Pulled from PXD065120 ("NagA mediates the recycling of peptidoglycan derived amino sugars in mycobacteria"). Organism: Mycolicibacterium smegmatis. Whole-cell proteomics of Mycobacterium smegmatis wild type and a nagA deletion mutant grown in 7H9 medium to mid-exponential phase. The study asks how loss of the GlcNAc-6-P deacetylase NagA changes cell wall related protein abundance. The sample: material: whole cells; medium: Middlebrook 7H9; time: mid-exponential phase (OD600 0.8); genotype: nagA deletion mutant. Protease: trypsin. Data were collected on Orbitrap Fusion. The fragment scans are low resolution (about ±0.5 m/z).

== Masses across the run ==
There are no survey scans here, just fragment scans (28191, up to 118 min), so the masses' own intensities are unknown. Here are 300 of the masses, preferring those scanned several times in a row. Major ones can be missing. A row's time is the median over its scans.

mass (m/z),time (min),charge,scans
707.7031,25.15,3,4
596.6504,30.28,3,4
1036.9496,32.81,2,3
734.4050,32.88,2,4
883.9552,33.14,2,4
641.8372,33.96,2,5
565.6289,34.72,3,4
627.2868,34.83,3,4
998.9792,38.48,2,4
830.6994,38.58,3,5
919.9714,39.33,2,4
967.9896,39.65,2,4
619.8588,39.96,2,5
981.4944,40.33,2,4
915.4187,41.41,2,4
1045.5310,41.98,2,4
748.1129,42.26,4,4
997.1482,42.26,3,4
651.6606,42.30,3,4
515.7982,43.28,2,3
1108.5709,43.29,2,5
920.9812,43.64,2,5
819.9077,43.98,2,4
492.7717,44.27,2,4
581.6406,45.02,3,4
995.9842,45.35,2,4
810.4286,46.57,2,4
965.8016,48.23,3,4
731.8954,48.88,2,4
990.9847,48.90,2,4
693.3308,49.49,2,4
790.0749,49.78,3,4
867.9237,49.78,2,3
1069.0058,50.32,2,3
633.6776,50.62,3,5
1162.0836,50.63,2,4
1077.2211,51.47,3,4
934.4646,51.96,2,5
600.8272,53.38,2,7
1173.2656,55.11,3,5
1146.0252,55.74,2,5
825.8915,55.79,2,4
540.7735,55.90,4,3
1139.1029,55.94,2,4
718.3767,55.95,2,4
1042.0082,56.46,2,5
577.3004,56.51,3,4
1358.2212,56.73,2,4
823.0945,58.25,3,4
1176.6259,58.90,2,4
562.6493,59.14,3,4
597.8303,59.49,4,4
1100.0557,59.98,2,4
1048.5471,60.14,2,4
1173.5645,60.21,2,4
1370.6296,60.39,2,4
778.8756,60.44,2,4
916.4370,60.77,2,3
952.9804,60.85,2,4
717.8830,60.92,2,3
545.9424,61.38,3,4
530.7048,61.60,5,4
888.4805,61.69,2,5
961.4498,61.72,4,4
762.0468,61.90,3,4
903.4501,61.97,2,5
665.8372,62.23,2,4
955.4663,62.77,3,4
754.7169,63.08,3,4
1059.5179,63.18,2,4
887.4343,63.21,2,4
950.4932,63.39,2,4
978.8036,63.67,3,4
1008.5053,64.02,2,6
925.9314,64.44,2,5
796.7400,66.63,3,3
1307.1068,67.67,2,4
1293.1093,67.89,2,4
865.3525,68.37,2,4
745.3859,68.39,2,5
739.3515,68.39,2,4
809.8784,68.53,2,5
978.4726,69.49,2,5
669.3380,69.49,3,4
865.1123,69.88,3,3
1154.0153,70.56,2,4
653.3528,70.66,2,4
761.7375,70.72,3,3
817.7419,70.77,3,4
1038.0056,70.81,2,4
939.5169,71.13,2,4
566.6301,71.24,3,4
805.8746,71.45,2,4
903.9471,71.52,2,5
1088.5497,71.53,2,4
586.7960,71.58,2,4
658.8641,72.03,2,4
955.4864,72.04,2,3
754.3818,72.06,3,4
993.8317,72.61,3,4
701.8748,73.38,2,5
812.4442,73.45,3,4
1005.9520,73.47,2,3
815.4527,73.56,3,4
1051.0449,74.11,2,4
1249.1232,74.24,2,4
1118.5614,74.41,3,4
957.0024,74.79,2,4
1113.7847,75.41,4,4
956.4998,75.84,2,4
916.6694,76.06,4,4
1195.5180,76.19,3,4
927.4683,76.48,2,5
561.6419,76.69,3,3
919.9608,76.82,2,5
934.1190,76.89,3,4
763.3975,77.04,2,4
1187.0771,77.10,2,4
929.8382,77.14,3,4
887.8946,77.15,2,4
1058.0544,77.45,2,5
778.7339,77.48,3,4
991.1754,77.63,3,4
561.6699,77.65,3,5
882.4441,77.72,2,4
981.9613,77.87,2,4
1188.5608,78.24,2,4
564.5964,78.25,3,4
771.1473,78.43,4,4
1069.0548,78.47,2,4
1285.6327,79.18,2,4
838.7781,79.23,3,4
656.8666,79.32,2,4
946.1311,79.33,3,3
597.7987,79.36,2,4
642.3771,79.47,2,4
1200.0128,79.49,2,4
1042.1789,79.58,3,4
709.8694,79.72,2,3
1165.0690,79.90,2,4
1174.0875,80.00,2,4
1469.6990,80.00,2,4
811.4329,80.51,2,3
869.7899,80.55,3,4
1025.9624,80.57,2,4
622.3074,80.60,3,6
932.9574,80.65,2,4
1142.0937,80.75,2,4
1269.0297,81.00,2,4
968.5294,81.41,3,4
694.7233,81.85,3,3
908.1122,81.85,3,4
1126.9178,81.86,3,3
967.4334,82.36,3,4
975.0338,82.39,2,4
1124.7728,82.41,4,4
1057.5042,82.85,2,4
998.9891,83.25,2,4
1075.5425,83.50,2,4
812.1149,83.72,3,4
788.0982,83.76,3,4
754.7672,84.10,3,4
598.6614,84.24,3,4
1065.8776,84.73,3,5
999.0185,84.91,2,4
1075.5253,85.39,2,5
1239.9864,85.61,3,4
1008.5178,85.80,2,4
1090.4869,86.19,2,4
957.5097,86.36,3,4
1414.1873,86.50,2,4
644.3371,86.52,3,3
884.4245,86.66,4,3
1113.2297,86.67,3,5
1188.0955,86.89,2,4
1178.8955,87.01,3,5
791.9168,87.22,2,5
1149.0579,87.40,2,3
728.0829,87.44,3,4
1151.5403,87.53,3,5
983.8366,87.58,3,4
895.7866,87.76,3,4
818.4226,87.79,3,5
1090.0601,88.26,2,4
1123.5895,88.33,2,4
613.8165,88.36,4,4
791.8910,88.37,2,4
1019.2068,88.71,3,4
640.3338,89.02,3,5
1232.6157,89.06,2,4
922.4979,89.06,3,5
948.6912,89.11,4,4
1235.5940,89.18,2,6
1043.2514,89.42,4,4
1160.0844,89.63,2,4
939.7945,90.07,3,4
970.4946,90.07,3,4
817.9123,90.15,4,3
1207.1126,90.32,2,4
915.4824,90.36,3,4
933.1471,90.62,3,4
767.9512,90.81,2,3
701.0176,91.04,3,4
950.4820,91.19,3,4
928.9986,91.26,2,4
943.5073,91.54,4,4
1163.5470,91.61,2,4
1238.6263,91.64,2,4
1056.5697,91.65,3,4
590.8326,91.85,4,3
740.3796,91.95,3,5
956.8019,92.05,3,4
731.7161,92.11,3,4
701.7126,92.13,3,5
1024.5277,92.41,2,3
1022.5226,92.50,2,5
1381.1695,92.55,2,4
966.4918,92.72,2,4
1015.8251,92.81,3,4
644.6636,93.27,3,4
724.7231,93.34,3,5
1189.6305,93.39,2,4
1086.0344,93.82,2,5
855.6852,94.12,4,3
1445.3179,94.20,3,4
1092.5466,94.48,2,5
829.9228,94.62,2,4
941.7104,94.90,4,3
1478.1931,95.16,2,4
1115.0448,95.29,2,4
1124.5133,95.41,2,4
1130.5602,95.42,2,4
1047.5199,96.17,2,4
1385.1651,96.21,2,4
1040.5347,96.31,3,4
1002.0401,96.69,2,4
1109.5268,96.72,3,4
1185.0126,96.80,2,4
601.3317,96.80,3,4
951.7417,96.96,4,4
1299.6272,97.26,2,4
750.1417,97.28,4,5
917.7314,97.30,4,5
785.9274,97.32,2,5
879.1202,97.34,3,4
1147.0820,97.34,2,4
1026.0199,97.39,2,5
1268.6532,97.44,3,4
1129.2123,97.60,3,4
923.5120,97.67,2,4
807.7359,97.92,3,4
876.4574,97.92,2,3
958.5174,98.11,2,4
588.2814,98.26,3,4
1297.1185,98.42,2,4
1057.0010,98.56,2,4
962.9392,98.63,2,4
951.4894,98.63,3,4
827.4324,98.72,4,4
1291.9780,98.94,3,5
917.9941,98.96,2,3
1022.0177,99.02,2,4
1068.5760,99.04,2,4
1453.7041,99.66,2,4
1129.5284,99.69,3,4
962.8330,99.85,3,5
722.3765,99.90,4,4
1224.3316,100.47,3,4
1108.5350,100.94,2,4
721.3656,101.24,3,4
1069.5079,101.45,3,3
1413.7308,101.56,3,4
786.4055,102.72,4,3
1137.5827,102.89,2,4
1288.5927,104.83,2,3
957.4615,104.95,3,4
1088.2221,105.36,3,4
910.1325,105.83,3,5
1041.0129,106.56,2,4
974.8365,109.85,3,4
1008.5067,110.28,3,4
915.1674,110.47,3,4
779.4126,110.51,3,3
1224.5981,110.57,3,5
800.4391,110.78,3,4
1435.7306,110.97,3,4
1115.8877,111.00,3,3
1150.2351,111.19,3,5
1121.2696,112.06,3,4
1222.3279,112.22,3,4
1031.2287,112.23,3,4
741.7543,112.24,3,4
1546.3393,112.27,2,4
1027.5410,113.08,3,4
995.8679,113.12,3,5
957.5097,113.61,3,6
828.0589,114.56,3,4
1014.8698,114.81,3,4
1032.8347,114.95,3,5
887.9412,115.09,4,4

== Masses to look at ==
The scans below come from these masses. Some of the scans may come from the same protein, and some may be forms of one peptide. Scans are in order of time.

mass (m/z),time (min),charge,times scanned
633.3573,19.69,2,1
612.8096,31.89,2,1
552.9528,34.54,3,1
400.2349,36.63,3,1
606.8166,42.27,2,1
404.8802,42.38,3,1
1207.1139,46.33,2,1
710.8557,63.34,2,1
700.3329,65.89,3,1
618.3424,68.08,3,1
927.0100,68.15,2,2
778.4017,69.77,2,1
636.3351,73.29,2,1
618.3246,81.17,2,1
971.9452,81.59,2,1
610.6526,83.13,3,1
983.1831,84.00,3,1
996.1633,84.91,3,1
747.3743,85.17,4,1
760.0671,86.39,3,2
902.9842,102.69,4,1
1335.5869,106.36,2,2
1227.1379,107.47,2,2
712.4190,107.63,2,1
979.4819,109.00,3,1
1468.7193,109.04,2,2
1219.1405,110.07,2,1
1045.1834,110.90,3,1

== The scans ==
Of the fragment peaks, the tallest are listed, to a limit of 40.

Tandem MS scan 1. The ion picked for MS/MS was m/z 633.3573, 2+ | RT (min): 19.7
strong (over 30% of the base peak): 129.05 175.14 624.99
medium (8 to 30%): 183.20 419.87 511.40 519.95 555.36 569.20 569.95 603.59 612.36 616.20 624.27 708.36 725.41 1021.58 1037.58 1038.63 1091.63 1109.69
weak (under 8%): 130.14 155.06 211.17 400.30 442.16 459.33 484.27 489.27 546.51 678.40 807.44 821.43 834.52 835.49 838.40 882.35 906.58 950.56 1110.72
Peptide call: KVAELHEQRR
Est. probability: 99%
Close rivals: n/a
From: [NADP+] succinate-semialdehyde dehydrogenase (MSMEG_6452, A0R678)
Fragment ions:
ion	m/z
y1	175.14
y3	459.33
y5	725.41
y6	838.40
y6 2+	419.87
y7 2+	484.27
y8 2+	519.95
y9 2+	569.20
b6	678.40
b7	807.44
b9	1091.63
b9 2+	546.51
y5-NH3	708.36
y6-NH3	821.43
y7-NH3	950.56
y8-NH3	1021.58
b2-NH3	211.17
a4	400.30
p-H2O 2+	624.27

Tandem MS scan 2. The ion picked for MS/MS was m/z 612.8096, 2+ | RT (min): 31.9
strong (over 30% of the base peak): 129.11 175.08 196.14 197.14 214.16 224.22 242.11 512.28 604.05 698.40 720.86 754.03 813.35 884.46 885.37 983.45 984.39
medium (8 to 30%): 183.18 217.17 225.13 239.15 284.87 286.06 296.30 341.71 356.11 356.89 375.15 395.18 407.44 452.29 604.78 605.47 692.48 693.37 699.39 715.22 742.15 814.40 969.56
Peptide call: QIVADWHAER
Est. probability: 99%
Close rivals: n/a
From: Precorrin-6A synthase (Deacetylating) (cobF, A0R3P7)
Fragment ions:
ion	m/z
y1	175.08
y3	375.15
y4	512.28
y5	698.40
y6	813.35
y6 2+	407.44
y7	884.46
y8	983.45
b2	242.11
y2-H2O	286.06
b2-H2O	224.22
b4-NH3	395.18
a2	214.16
p-H2O 2+	604.05
p-NH3 2+	604.78
y5 isotope	699.39
y6 isotope	814.40
y7 isotope	885.37
y8 isotope	984.39

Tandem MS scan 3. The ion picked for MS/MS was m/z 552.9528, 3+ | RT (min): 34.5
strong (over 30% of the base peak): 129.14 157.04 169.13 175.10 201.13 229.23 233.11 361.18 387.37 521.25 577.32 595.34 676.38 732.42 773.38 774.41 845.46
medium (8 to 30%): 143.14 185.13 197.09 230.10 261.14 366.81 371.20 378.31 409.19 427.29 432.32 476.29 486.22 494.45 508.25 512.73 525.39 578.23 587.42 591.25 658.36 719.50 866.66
Peptide call: VETKPDLTPVTDADR
Est. probability: 99%
Close rivals: n/a
From: Histidinol-phosphatase (MSMEG_2083, A0QU56)
Fragment ions:
ion	m/z
y1	175.10
y3	361.18
y4	476.29
y5	577.32
y6	676.38
y7	773.38
y7 2+	387.37
y9 2+	494.45
b2	229.23
y1-H2O	157.04
y6-H2O	658.36
y7-H2O 2+	378.31
a2	201.13
b11 2+ or y11-H2O 2+	591.25
y5 isotope	578.23
y7 isotope	774.41

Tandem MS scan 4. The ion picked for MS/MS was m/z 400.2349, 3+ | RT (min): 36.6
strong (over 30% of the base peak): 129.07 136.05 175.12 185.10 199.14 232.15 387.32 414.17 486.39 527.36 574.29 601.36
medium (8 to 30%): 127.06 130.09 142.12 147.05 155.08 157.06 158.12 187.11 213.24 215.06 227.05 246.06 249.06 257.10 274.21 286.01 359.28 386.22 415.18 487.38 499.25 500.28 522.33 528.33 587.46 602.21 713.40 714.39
Peptide call: REQLADVIVR
Est. probability: 99%
Close rivals: n/a
From: [NADP+] succinate-semialdehyde dehydrogenase (MSMEG_6452, A0R678)
Fragment ions:
ion	m/z
y1	175.12
y2	274.21
y3	387.32
y4	486.39
y5	601.36
b3	414.17
b4	527.36
b6	713.40
y1-NH3	158.12
a1	129.07
a3	386.22
b3 isotope	415.18
b4 isotope	528.33
y5 isotope	602.21

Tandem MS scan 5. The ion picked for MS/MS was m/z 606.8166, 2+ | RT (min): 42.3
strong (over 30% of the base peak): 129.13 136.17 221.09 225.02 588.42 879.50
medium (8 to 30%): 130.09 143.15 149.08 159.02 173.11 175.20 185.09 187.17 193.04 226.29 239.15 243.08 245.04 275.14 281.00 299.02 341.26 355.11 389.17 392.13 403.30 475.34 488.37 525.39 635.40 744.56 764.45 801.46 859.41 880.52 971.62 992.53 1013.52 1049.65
Peptide call: YGIDEFVNKK
Est. probability: 99%
Close rivals: n/a
From: [NADP+] succinate-semialdehyde dehydrogenase (MSMEG_6452, A0R678)
Fragment ions:
ion	m/z
y2	275.14
y3	389.17
y4	488.37
y5	635.40
y6	764.45
y7	879.50
y8	992.53
y9	1049.65
b2	221.09
y1-H2O	129.13
a2	193.04
y7 isotope	880.52

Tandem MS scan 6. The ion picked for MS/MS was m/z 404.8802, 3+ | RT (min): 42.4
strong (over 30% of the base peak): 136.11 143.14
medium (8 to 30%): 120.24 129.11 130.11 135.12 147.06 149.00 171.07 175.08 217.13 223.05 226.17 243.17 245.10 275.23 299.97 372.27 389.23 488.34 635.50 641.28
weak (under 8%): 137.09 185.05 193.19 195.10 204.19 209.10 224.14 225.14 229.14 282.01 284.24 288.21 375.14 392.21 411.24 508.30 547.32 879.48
The same neutral mass as scan 5, at another charge and at about the same time. Recurring here: scan 5's y2, y3, y4, y5 and y7.
Peptide call: YGIDEFVNKK
Est. probability: 99%
Close rivals: n/a
From: [NADP+] succinate-semialdehyde dehydrogenase (MSMEG_6452, A0R678)
Fragment ions:
ion	m/z
y1	147.06
y2	275.23
y3	389.23
y3 2+	195.10
y4	488.34
y5	635.50
y7	879.48
b4 2+	225.14
y1-H2O	129.11
y3-NH3	372.27
a2	193.19
immonium F	120.24
immonium Y	136.11

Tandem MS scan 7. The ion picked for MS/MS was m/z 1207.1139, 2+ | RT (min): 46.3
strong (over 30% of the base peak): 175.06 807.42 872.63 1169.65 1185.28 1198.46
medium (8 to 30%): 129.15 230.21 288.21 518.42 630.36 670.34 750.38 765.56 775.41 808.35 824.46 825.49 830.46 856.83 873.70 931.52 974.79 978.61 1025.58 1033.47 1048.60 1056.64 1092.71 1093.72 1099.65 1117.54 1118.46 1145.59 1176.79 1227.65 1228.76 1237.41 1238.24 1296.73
Relative to scan 3, this peptide measures about 756.38 Da heavier. Shared peaks include that scan's y1. Moved by the same mass, divided by the ion's charge: that scan's y3 to 1117.54 (y10 here), y9 2+ to 872.63 (y16 2+ here).
Peptide call: VETKPDLTPVTDADRGAEETLR
Est. probability: 90%
Close rivals: n/a
From: Histidinol-phosphatase (MSMEG_2083, A0QU56)
Fragment ions:
ion	m/z
y1	175.06
y2	288.21
y4	518.42
y7	775.41
y8	931.52
y10	1117.54
y16 2+	872.63
y18 2+	978.61
b6	670.34
b12	1296.73
y5-NH3	630.36
y10-H2O	1099.65
b7-H2O or y14 2+	765.56
p-H2O 2+	1198.46

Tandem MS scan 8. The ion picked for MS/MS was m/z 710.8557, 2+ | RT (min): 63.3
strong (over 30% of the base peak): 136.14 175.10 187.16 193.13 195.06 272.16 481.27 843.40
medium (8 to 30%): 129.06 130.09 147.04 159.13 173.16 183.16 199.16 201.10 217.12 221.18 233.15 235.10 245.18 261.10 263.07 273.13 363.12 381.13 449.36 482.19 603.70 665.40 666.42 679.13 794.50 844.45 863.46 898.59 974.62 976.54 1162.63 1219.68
Peptide call: HGWIM[Oxidation]DTYLLR
Est. probability: 90%
Close rivals: n/a
From: Precorrin-6A synthase (Deacetylating) (cobF, A0R3P7)
Fragment ions:
ion	m/z
y1	175.10
y5	665.40
b2	195.06
b3	381.13
b3-H2O	363.12
immonium Y	136.14
immonium W	159.13

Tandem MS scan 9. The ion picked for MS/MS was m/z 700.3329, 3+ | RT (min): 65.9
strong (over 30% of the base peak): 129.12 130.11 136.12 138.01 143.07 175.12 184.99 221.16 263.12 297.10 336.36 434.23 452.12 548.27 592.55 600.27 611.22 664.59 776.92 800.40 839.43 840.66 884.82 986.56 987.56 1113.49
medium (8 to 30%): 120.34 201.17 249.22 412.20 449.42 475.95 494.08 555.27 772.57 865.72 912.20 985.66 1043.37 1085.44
Peptide call: RWWAAEGQGAFGSFNGTTR
Est. probability: 99%
Close rivals: n/a
From: Histidinol-phosphatase (MSMEG_2083, A0QU56)
Fragment ions:
ion	m/z
y1	175.12
y4	434.23
y5	548.27
y8	839.43
y9	986.56
y9 2+	494.08
b4	600.27
b5 2+	336.36
b6	800.40
b10	1113.49
b17 2+	912.20
a1	129.12
y9 isotope	987.56

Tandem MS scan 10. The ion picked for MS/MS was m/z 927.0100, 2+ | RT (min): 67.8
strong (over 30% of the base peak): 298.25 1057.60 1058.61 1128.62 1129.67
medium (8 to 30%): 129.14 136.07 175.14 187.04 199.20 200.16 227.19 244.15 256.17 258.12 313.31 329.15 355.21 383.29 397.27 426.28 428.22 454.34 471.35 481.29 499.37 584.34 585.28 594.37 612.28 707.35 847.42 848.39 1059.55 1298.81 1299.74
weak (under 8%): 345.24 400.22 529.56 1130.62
Peptide call: LLAAGEGIAPLSSEQAAVR
Est. probability: 99%
Close rivals: n/a
From: [NADP+] succinate-semialdehyde dehydrogenase (MSMEG_6452, A0R678)
Fragment ions:
ion	m/z
y1	175.14
y3	345.24
y8	847.42
y10	1057.60
y10 2+	529.56
y11	1128.62
y13	1298.81
b2	227.19
b3	298.25
b5	426.28
b7	612.28
y2-H2O	256.17
b7-H2O	594.37
b8-H2O	707.35
a2	199.20
a7	584.34
y10 isotope	1058.61
y11 isotope	1129.67
y13 isotope	1299.74

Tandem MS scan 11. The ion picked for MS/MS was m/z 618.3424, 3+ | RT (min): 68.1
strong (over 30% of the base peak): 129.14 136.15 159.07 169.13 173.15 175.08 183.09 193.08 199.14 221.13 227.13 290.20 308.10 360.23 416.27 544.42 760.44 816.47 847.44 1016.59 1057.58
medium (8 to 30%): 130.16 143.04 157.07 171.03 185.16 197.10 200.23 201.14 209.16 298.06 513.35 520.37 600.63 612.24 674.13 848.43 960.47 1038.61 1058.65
Same neutral mass as scan 10, at another charge and at about the same time. Recurring here: that scan's b2, y1, y8 and y10.
Peptide call: LLAAGEGIAPLSSEQAAVR
Est. probability: 99%
Close rivals: n/a
From: [NADP+] succinate-semialdehyde dehydrogenase (MSMEG_6452, A0R678)
Fragment ions:
ion	m/z
y1	175.08
y3 2+	173.15
y4	416.27
y5	544.42
y7	760.44
y8	847.44
y9	960.47
y10	1057.58
b2	227.13
b4 2+	185.16
y1-H2O	157.07
y10-H2O 2+	520.37
b2-H2O	209.16
a2	199.14
y8 isotope	848.43
y10 isotope	1058.65

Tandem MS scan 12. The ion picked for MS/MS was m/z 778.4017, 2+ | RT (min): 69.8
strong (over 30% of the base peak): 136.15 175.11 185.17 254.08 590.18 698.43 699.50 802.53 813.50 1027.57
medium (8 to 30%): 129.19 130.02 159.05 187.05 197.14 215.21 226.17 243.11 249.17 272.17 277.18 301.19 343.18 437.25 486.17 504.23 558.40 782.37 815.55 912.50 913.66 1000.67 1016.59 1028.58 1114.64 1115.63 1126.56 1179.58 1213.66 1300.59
Peptide call: ASPSSVDVDPLALER
Est. probability: 99%
Close rivals: n/a
From: Regulatory protein, MarR (MSMEG_0538, A0QPW1)
Fragment ions:
ion	m/z
y1	175.11
y6	698.43
y7	813.50
y8	912.50
y9	1027.57
y10	1126.56
y11	1213.66
y12	1300.59
b2	159.05
b4	343.18
y6 isotope	699.50
y8 isotope	913.66
y9 isotope	1028.58

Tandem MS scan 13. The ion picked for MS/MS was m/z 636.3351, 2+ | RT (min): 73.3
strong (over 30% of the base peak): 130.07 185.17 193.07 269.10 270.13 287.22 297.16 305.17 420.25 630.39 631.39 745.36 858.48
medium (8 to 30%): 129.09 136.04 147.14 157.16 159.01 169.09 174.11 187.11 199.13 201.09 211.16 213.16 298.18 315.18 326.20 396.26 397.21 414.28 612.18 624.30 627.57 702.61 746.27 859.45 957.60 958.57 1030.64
Peptide call: QWVIDPIDGTK
Est. probability: 99%
Close rivals: n/a
From: Histidinol-phosphatase (MSMEG_2083, A0QU56)
Fragment ions:
ion	m/z
y1	147.14
y3	305.17
y4	420.25
y6	630.39
y7	745.36
y8	858.48
y9	957.60
b2	315.18
b3	414.28
y1-H2O	129.09
y1-NH3	130.07
b2-H2O	297.16
b3-H2O	396.26
b3-NH3	397.21
b5-H2O	624.30
a2	287.22
p-H2O 2+	627.57
immonium W	159.01
y6 isotope	631.39
y7 isotope	746.27
y8 isotope	859.45
y9 isotope	958.57

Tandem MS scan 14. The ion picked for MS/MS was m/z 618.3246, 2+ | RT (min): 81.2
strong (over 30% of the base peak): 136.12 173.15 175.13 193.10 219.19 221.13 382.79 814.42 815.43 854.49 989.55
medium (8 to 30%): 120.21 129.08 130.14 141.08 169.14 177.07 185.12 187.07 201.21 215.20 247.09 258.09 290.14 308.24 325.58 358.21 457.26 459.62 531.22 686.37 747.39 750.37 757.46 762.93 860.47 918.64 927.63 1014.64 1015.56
Peptide call: FVELTDAVWR
Est. probability: 99%
Close rivals: n/a
From: Histidinol-phosphatase (MSMEG_2083, A0QU56)
Fragment ions:
ion	m/z
y1	175.13
y4	531.22
y6	747.39
y7	860.47
y8	989.55
b2	247.09
b3-H2O	358.21
a2	219.19

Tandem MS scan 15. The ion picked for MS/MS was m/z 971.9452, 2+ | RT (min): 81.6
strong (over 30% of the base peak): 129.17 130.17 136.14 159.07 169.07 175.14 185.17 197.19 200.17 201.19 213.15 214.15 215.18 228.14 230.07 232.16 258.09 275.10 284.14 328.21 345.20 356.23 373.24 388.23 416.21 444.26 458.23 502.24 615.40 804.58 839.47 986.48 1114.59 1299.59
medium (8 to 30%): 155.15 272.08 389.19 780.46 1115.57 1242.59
Compared with scan 9, the neutral mass is about 156.10 Da lighter. The peaks in common include scan 9's y1, y8 and y9. Moved by the same mass: scan 9's b4 to 444.26 (b3 here).
Peptide call: WWAAEGQGAFGSFNGTTR
Est. probability: 90%
Close rivals: n/a
From: Histidinol-phosphatase (MSMEG_2083, A0QU56)
Fragment ions:
ion	m/z
y1	175.14
y8	839.47
y9	986.48
y11	1114.59
y12	1242.59
y13	1299.59
b2	373.24
b3	444.26
a2	345.20
a3	416.21
y11 isotope	1115.57

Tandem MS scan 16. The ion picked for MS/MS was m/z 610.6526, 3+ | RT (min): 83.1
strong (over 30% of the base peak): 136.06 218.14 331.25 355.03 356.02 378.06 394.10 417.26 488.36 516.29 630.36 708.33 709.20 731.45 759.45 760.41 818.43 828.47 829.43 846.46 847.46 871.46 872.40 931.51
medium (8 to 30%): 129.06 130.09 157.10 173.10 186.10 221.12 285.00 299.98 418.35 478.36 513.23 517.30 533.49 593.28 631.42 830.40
Peptide call: RFIVNESIYDDFLAK
Est. probability: 99%
Close rivals: n/a
From: [NADP+] succinate-semialdehyde dehydrogenase (MSMEG_6452, A0R678)
Fragment ions:
ion	m/z
y2	218.14
y3	331.25
y4	478.36
y5	593.28
y6	708.33
y7	871.46
b3	417.26
b4	516.29
b5	630.36
b6	759.45
b7	846.46
y1-NH3	130.09
y1-H2O or a1	129.06
immonium Y	136.06
b3 isotope	418.35
b4 isotope	517.30
b5 isotope	631.42
y6 isotope	709.20
b6 isotope	760.41
b7 isotope	847.46
y7 isotope	872.40

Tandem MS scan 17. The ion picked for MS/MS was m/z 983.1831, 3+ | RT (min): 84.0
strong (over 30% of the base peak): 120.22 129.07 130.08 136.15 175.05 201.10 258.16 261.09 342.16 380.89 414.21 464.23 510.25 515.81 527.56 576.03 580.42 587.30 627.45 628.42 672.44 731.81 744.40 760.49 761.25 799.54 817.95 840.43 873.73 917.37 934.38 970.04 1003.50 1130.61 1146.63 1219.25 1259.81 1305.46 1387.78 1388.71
Peptide call: VADKIEAGM[Oxidation]VFVNAVGAEGAELPFGGVKR
Est. probability: 90%
Close rivals: n/a
From: [NADP+] succinate-semialdehyde dehydrogenase (MSMEG_6452, A0R678)
Fragment ions:
ion	m/z
y1	175.05
y7	760.49
y7 2+	380.89
y8	873.73
y11	1130.61
y12	1259.81
y14	1387.78
y15 2+	744.40
y23 2+	1146.63
b4	414.21
b10 2+	515.81
b14 2+	731.81
b5-NH3	510.25
a3	258.16
immonium F	120.22
y14 isotope	1388.71

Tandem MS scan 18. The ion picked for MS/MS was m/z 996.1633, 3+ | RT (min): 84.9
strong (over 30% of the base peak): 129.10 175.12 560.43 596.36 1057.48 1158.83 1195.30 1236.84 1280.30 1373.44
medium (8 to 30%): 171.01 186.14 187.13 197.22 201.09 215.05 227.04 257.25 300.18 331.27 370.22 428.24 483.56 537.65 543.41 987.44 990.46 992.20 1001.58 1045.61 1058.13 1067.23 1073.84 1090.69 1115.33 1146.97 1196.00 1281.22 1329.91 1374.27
Peptide call: KLSVSGVSDLSAASLSYSDLTTGWDDRR
Est. probability: 90%
Close rivals: n/a
From: Histidinol-phosphatase (MSMEG_2083, A0QU56)
Fragment ions:
ion	m/z
y1	175.12
y2	331.27
y9 2+	560.43
y19 2+	1057.48
y20 2+	1115.33
y21 2+	1158.83
y23 2+	1236.84
y24 2+	1280.30
y25 2+	1329.91
y26 2+	1373.44
b11 2+	537.65
y4-H2O	543.41
y18-H2O 2+	992.20
a11	1045.61
b4 or y3-H2O	428.24
p-H2O 3+	990.46

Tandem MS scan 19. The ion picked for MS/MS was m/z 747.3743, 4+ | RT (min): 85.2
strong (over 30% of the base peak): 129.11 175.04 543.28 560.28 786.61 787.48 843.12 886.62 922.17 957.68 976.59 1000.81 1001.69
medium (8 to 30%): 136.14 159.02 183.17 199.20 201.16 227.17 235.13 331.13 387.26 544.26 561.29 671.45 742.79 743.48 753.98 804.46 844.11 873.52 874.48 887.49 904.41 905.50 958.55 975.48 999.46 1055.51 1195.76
Same neutral mass as scan 18, at another charge and at about the same time. The peaks in common include scan 18's y1, y2 and y9 2+.
Peptide call: KLSVSGVSDLSAASLSYSDLTTGWDDRR
Est. probability: 99%
Close rivals: n/a
From: Histidinol-phosphatase (MSMEG_2083, A0QU56)
Fragment ions:
ion	m/z
y1	175.04
y2	331.13
y6	804.46
y7	905.50
y9 2+	560.28
y13 2+	786.61
y14 2+	843.12
y15 2+	886.62
y16 2+	922.17
y17 2+	957.68
y18 2+	1000.81
b7	671.45
b9	873.52
y4-H2O	543.28
b11-H2O	1055.51
immonium Y	136.14
immonium W	159.02
y4-H2O isotope	544.26
b9 isotope	874.48

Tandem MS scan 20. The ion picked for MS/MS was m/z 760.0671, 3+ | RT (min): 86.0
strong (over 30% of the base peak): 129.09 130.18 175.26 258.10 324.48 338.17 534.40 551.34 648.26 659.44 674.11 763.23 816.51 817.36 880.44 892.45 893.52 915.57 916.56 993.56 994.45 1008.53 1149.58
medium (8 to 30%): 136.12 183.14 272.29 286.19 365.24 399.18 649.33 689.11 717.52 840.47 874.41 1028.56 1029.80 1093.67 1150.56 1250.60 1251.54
Peptide call: KGAFFPPAVLTGVTEDNPVYR
Est. probability: 99%
Close rivals: n/a
From: [NADP+] succinate-semialdehyde dehydrogenase (MSMEG_6452, A0R678)
Fragment ions:
ion	m/z
y1	175.26
y2	338.17
y4	534.40
y6	763.23
y7	892.45
y8	993.56
y10	1149.58
y11	1250.60
b3 2+	129.09
b5	551.34
b9	915.57
b10	1028.56
y7-H2O	874.41
a7	717.52
y5 or b6	648.26
immonium Y	136.12
b9 isotope	916.56
y8 isotope	994.45
y10 isotope	1150.56
y11 isotope	1251.54

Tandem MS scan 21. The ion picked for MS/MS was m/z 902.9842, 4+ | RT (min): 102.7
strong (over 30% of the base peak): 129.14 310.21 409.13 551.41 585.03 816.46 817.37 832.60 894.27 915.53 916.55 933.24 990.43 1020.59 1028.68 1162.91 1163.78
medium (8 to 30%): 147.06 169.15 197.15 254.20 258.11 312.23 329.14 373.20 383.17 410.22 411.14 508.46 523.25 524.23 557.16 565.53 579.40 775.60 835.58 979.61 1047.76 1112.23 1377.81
Against scan 20, this peptide measures about 1330.73 Da heavier. Shared peaks include scan 20's b5, b9 and b10.
Peptide call: KGAFFPPAVLTGVTEDNPVYRQELFGPVAVVYK
Est. probability: 99%
Close rivals: n/a
From: [NADP+] succinate-semialdehyde dehydrogenase (MSMEG_6452, A0R678)
Fragment ions:
ion	m/z
y1	147.06
y2	310.21
y3	409.13
y4	508.46
y5	579.40
y8	832.60
y9	979.61
y16 2+	933.24
y17 2+	990.43
y18 2+	1047.76
y19 2+	1112.23
y20 2+	1162.91
y28 3+	1020.59
b5	551.41
b7 2+	373.20
b8	816.46
b9	915.53
b10	1028.68
b11 2+	565.53
b2-NH3	169.15
a5	523.25
y1-H2O or b3 2+	129.14
y7 or y20 3+	775.60
b8 isotope	817.37
b9 isotope	916.55

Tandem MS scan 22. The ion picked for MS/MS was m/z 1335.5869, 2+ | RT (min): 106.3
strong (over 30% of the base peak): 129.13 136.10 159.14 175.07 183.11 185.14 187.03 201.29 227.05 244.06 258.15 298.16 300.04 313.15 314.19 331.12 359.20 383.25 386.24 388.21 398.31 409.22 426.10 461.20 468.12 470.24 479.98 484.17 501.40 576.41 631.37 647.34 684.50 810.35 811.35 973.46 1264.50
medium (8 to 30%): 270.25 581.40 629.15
Peptide call: DQSLGEVDFC[Carbamidomethyl]AAIYQYYADNAEK
Est. probability: 90%
Close rivals: n/a
From: [NADP+] succinate-semialdehyde dehydrogenase (MSMEG_6452, A0R678)
Fragment ions:
ion	m/z
y4	461.20
y6	647.34
y7	810.35
y8	973.46
y10	1264.50
b2	244.06
b3	331.12
y1-H2O	129.13
y6-H2O	629.15
b2-NH3	227.05
b3-H2O	313.15
b4-H2O	426.10
b5-NH3	484.17
immonium Y	136.10

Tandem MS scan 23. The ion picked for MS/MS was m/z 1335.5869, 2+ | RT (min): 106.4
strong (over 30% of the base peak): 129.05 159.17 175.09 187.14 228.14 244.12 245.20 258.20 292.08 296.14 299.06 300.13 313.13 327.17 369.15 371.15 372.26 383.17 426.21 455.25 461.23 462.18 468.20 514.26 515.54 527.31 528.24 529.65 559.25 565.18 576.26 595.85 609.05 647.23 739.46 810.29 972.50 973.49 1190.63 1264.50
The same precursor as scan 22 and at about the same time. Shared peaks include scan 22's b2, y4, y6, y7, y8 and y10.
Peptide call: DQSLGEVDFC[Carbamidomethyl]AAIYQYYADNAEK
Est. probability: 90%
Close rivals: n/a
From: [NADP+] succinate-semialdehyde dehydrogenase (MSMEG_6452, A0R678)
Fragment ions:
ion	m/z
y4	461.23
y5	576.26
y6	647.23
y7	810.29
y8	973.49
y10	1264.50
b2	244.12
y1-H2O	129.05
b3-H2O	313.13
b4-H2O	426.21

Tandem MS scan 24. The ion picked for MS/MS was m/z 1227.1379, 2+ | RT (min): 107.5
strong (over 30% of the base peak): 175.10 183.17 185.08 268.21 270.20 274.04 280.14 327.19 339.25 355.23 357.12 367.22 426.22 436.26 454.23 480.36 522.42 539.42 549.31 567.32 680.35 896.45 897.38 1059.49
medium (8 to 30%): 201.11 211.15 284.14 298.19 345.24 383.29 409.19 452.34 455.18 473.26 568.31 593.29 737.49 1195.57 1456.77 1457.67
Peptide call: SPIGVLLGIM[Oxidation]PWNYPYYQVAR
Est. probability: 99%
Close rivals: n/a
From: [NADP+] succinate-semialdehyde dehydrogenase (MSMEG_6452, A0R678)
Fragment ions:
ion	m/z
y1	175.10
y3	345.24
y4	473.26
y7	896.45
y8	1059.49
y11	1456.77
b2	185.08
b3	298.19
b4	355.23
b5	454.23
b6	567.32
b8	737.49
b3-H2O	280.14
b5-H2O	436.26
b6-H2O	549.31
a3	270.20
a5	426.22
y3-H2O or a4	327.19
b7 or y10 2+	680.35
b5 isotope	455.18
b6 isotope	568.31
y7 isotope	897.38
y11 isotope	1457.67

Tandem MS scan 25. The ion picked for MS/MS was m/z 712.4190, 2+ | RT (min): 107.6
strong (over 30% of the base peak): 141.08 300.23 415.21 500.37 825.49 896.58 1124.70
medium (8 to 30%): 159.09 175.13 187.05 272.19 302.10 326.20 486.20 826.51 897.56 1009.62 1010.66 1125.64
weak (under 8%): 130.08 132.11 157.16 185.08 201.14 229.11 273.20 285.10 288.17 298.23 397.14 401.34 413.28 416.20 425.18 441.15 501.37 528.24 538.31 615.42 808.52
Peptide call: LWDIAPLDVLIR
Est. probability: 99%
Close rivals: n/a
From: Histidinol-phosphatase (MSMEG_2083, A0QU56)
Fragment ions:
ion	m/z
y1	175.13
y2	288.17
y3	401.34
y4	500.37
y5	615.42
y7	825.49
y7 2+	413.28
y8	896.58
y9	1009.62
y10	1124.70
b2	300.23
b3	415.21
b4	528.24
y1-H2O	157.16
y7-NH3	808.52
b3-H2O	397.14
a2	272.19
immonium W	159.09
b3 isotope	416.20
y4 isotope	501.37
y7 isotope	826.51
y8 isotope	897.56
y9 isotope	1010.66
y10 isotope	1125.64

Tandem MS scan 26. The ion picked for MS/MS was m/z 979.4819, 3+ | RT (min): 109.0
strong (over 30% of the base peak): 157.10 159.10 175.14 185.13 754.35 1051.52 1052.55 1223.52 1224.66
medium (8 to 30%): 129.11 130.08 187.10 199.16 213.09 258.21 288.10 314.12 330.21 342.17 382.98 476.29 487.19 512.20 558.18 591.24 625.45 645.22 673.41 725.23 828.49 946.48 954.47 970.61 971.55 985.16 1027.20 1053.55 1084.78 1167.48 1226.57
Peptide call: AIESELGPDGVGAFLAWGDPSLYDSTLR
Est. probability: 90%
Close rivals: n/a
From: Precorrin-6A synthase (Deacetylating) (cobF, A0R3P7)
Fragment ions:
ion	m/z
y1	175.14
y2	288.10
y4	476.29
y5	591.24
y6	754.35
y8	954.47
y9	1051.52
y11	1223.52
b2	185.13
b3	314.12
b5-H2O	512.20
a2 or y1-H2O	157.10
immonium W	159.10

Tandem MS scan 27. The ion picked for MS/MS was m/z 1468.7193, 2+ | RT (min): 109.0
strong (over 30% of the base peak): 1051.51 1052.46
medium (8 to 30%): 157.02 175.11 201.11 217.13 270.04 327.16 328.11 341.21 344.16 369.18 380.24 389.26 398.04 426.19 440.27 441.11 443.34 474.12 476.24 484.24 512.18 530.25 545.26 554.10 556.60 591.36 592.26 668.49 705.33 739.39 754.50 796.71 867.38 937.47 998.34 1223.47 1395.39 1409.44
Same neutral mass as scan 26, in a different charge state and at about the same time. Shared peaks include scan 26's y1, y4, y5, y6, y9 and y11.
Peptide call: AIESELGPDGVGAFLAWGDPSLYDSTLR
Est. probability: 90%
Close rivals: n/a
From: Precorrin-6A synthase (Deacetylating) (cobF, A0R3P7)
Fragment ions:
ion	m/z
y1	175.11
y3	389.26
y4	476.24
y5	591.36
y6	754.50
y7	867.38
y9	1051.51
y11	1223.47
b5	530.25
y8-NH3	937.47
b5-H2O	512.18
a2 or y1-H2O	157.02
y9 isotope	1052.46

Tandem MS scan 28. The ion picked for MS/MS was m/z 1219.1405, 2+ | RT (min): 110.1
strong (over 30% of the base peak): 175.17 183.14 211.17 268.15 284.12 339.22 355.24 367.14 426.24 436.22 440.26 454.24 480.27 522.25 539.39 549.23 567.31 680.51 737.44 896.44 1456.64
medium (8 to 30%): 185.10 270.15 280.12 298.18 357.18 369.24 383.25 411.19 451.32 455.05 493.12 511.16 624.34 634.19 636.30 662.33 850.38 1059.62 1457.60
Relative to scan 24, the neutral mass is about 15.99 Da lighter. Shared peaks include scan 24's b4, b5, b6, b8, y1, y7, y8 and y11.
Peptide call: SPIGVLLGIMPWNYPYYQVAR
Est. probability: 99%
Close rivals: n/a
From: [NADP+] succinate-semialdehyde dehydrogenase (MSMEG_6452, A0R678)
Fragment ions:
ion	m/z
y1	175.17
y5	636.30
y7	896.44
y8	1059.62
y11	1456.64
b2	185.10
b3	298.18
b4	355.24
b5	454.24
b6	567.31
b8	737.44
b9	850.38
b3-H2O	280.12
b5-H2O	436.22
b6-H2O	549.23
b7-H2O	662.33
a3	270.15
a5	426.24
b7 or y10 2+	680.51
b5 isotope	455.05
y11 isotope	1457.60

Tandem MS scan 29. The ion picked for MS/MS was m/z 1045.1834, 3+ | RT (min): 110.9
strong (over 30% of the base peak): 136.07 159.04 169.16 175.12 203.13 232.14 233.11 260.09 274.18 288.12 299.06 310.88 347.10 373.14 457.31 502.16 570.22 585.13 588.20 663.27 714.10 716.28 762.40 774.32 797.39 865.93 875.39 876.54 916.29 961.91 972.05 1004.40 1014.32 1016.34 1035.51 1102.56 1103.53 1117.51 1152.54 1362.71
Peptide call: C[Carbamidomethyl]VLELGGSDPFIVLSTDDLDATVQAAVDGR
Est. probability: 90%
Close rivals: n/a
From: [NADP+] succinate-semialdehyde dehydrogenase (MSMEG_6452, A0R678)
Fragment ions:
ion	m/z
y1	175.12
y2	232.14
y3	347.10
y6	588.20
y7	716.28
y11	1102.56
y15 2+	774.32
b2	260.09
b3	373.14
b4	502.16
b19 2+	1016.34

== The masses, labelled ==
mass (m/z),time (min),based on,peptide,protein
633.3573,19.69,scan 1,KVAELHEQRR,[NADP+] succinate-semialdehyde dehydrogenase (A0R678)
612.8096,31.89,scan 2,QIVADWHAER,cobF
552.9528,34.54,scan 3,VETKPDLTPVTDADR,Histidinol-phosphatase (A0QU56)
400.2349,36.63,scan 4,REQLADVIVR,[NADP+] succinate-semialdehyde dehydrogenase (A0R678)
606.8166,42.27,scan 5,YGIDEFVNKK,[NADP+] succinate-semialdehyde dehydrogenase (A0R678)
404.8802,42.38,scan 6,YGIDEFVNKK,[NADP+] succinate-semialdehyde dehydrogenase (A0R678)
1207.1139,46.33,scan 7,VETKPDLTPVTDADRGAEETLR,Histidinol-phosphatase (A0QU56)
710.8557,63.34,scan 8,HGWIM[Oxidation]DTYLLR,cobF
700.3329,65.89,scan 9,RWWAAEGQGAFGSFNGTTR,Histidinol-phosphatase (A0QU56)
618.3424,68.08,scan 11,LLAAGEGIAPLSSEQAAVR,[NADP+] succinate-semialdehyde dehydrogenase (A0R678)
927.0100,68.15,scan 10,LLAAGEGIAPLSSEQAAVR,[NADP+] succinate-semialdehyde dehydrogenase (A0R678)
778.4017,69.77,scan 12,ASPSSVDVDPLALER,"Regulatory protein, MarR (A0QPW1)"
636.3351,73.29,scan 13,QWVIDPIDGTK,Histidinol-phosphatase (A0QU56)
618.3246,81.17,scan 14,FVELTDAVWR,Histidinol-phosphatase (A0QU56)
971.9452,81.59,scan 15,WWAAEGQGAFGSFNGTTR,Histidinol-phosphatase (A0QU56)
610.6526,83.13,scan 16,RFIVNESIYDDFLAK,[NADP+] succinate-semialdehyde dehydrogenase (A0R678)
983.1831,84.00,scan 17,VADKIEAGM[Oxidation]VFVNAVGAEGAELPFGGVKR,[NADP+] succinate-semialdehyde dehydrogenase (A0R678)
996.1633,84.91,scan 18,KLSVSGVSDLSAASLSYSDLTTGWDDRR,Histidinol-phosphatase (A0QU56)
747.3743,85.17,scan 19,KLSVSGVSDLSAASLSYSDLTTGWDDRR,Histidinol-phosphatase (A0QU56)
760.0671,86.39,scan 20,KGAFFPPAVLTGVTEDNPVYR,[NADP+] succinate-semialdehyde dehydrogenase (A0R678)
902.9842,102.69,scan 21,KGAFFPPAVLTGVTEDNPVYRQELFGPVAVVYK,[NADP+] succinate-semialdehyde dehydrogenase (A0R678)
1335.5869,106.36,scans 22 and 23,DQSLGEVDFC[Carbamidomethyl]AAIYQYYADNAEK,[NADP+] succinate-semialdehyde dehydrogenase (A0R678)
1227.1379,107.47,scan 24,SPIGVLLGIM[Oxidation]PWNYPYYQVAR,[NADP+] succinate-semialdehyde dehydrogenase (A0R678)
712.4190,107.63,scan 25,LWDIAPLDVLIR,Histidinol-phosphatase (A0QU56)
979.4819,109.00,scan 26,AIESELGPDGVGAFLAWGDPSLYDSTLR,cobF
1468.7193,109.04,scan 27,AIESELGPDGVGAFLAWGDPSLYDSTLR,cobF
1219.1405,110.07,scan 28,SPIGVLLGIMPWNYPYYQVAR,[NADP+] succinate-semialdehyde dehydrogenase (A0R678)
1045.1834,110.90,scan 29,C[Carbamidomethyl]VLELGGSDPFIVLSTDDLDATVQAAVDGR,[NADP+] succinate-semialdehyde dehydrogenase (A0R678)

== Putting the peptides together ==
- Scans 1, 4, 5, 6, 10, 11, 16, 17, 20, 21, 22, 23, 24, 28 and 29: 11 peptides of [NADP+] succinate-semialdehyde dehydrogenase (MSMEG_6452, A0R678). These scans cover residues 57-75, 82-104, 125-145, 231-260, 273-287, 292-310, 332-364, 397-425 and 435-444 of its 450 residues.
- Scans 2, 8, 26 and 27: 3 peptides of Precorrin-6A synthase (Deacetylating) (cobF, A0R3P7). These scans cover residues 78-87, 94-121 and 233-243 of its 246 residues.
- Scans 3, 7, 9, 13, 14, 15, 18, 19 and 25: 8 peptides of Histidinol-phosphatase (MSMEG_2083, A0QU56). These scans cover residues 33-54, 81-91, 125-171, 174-183 and 211-222 of its 260 residues.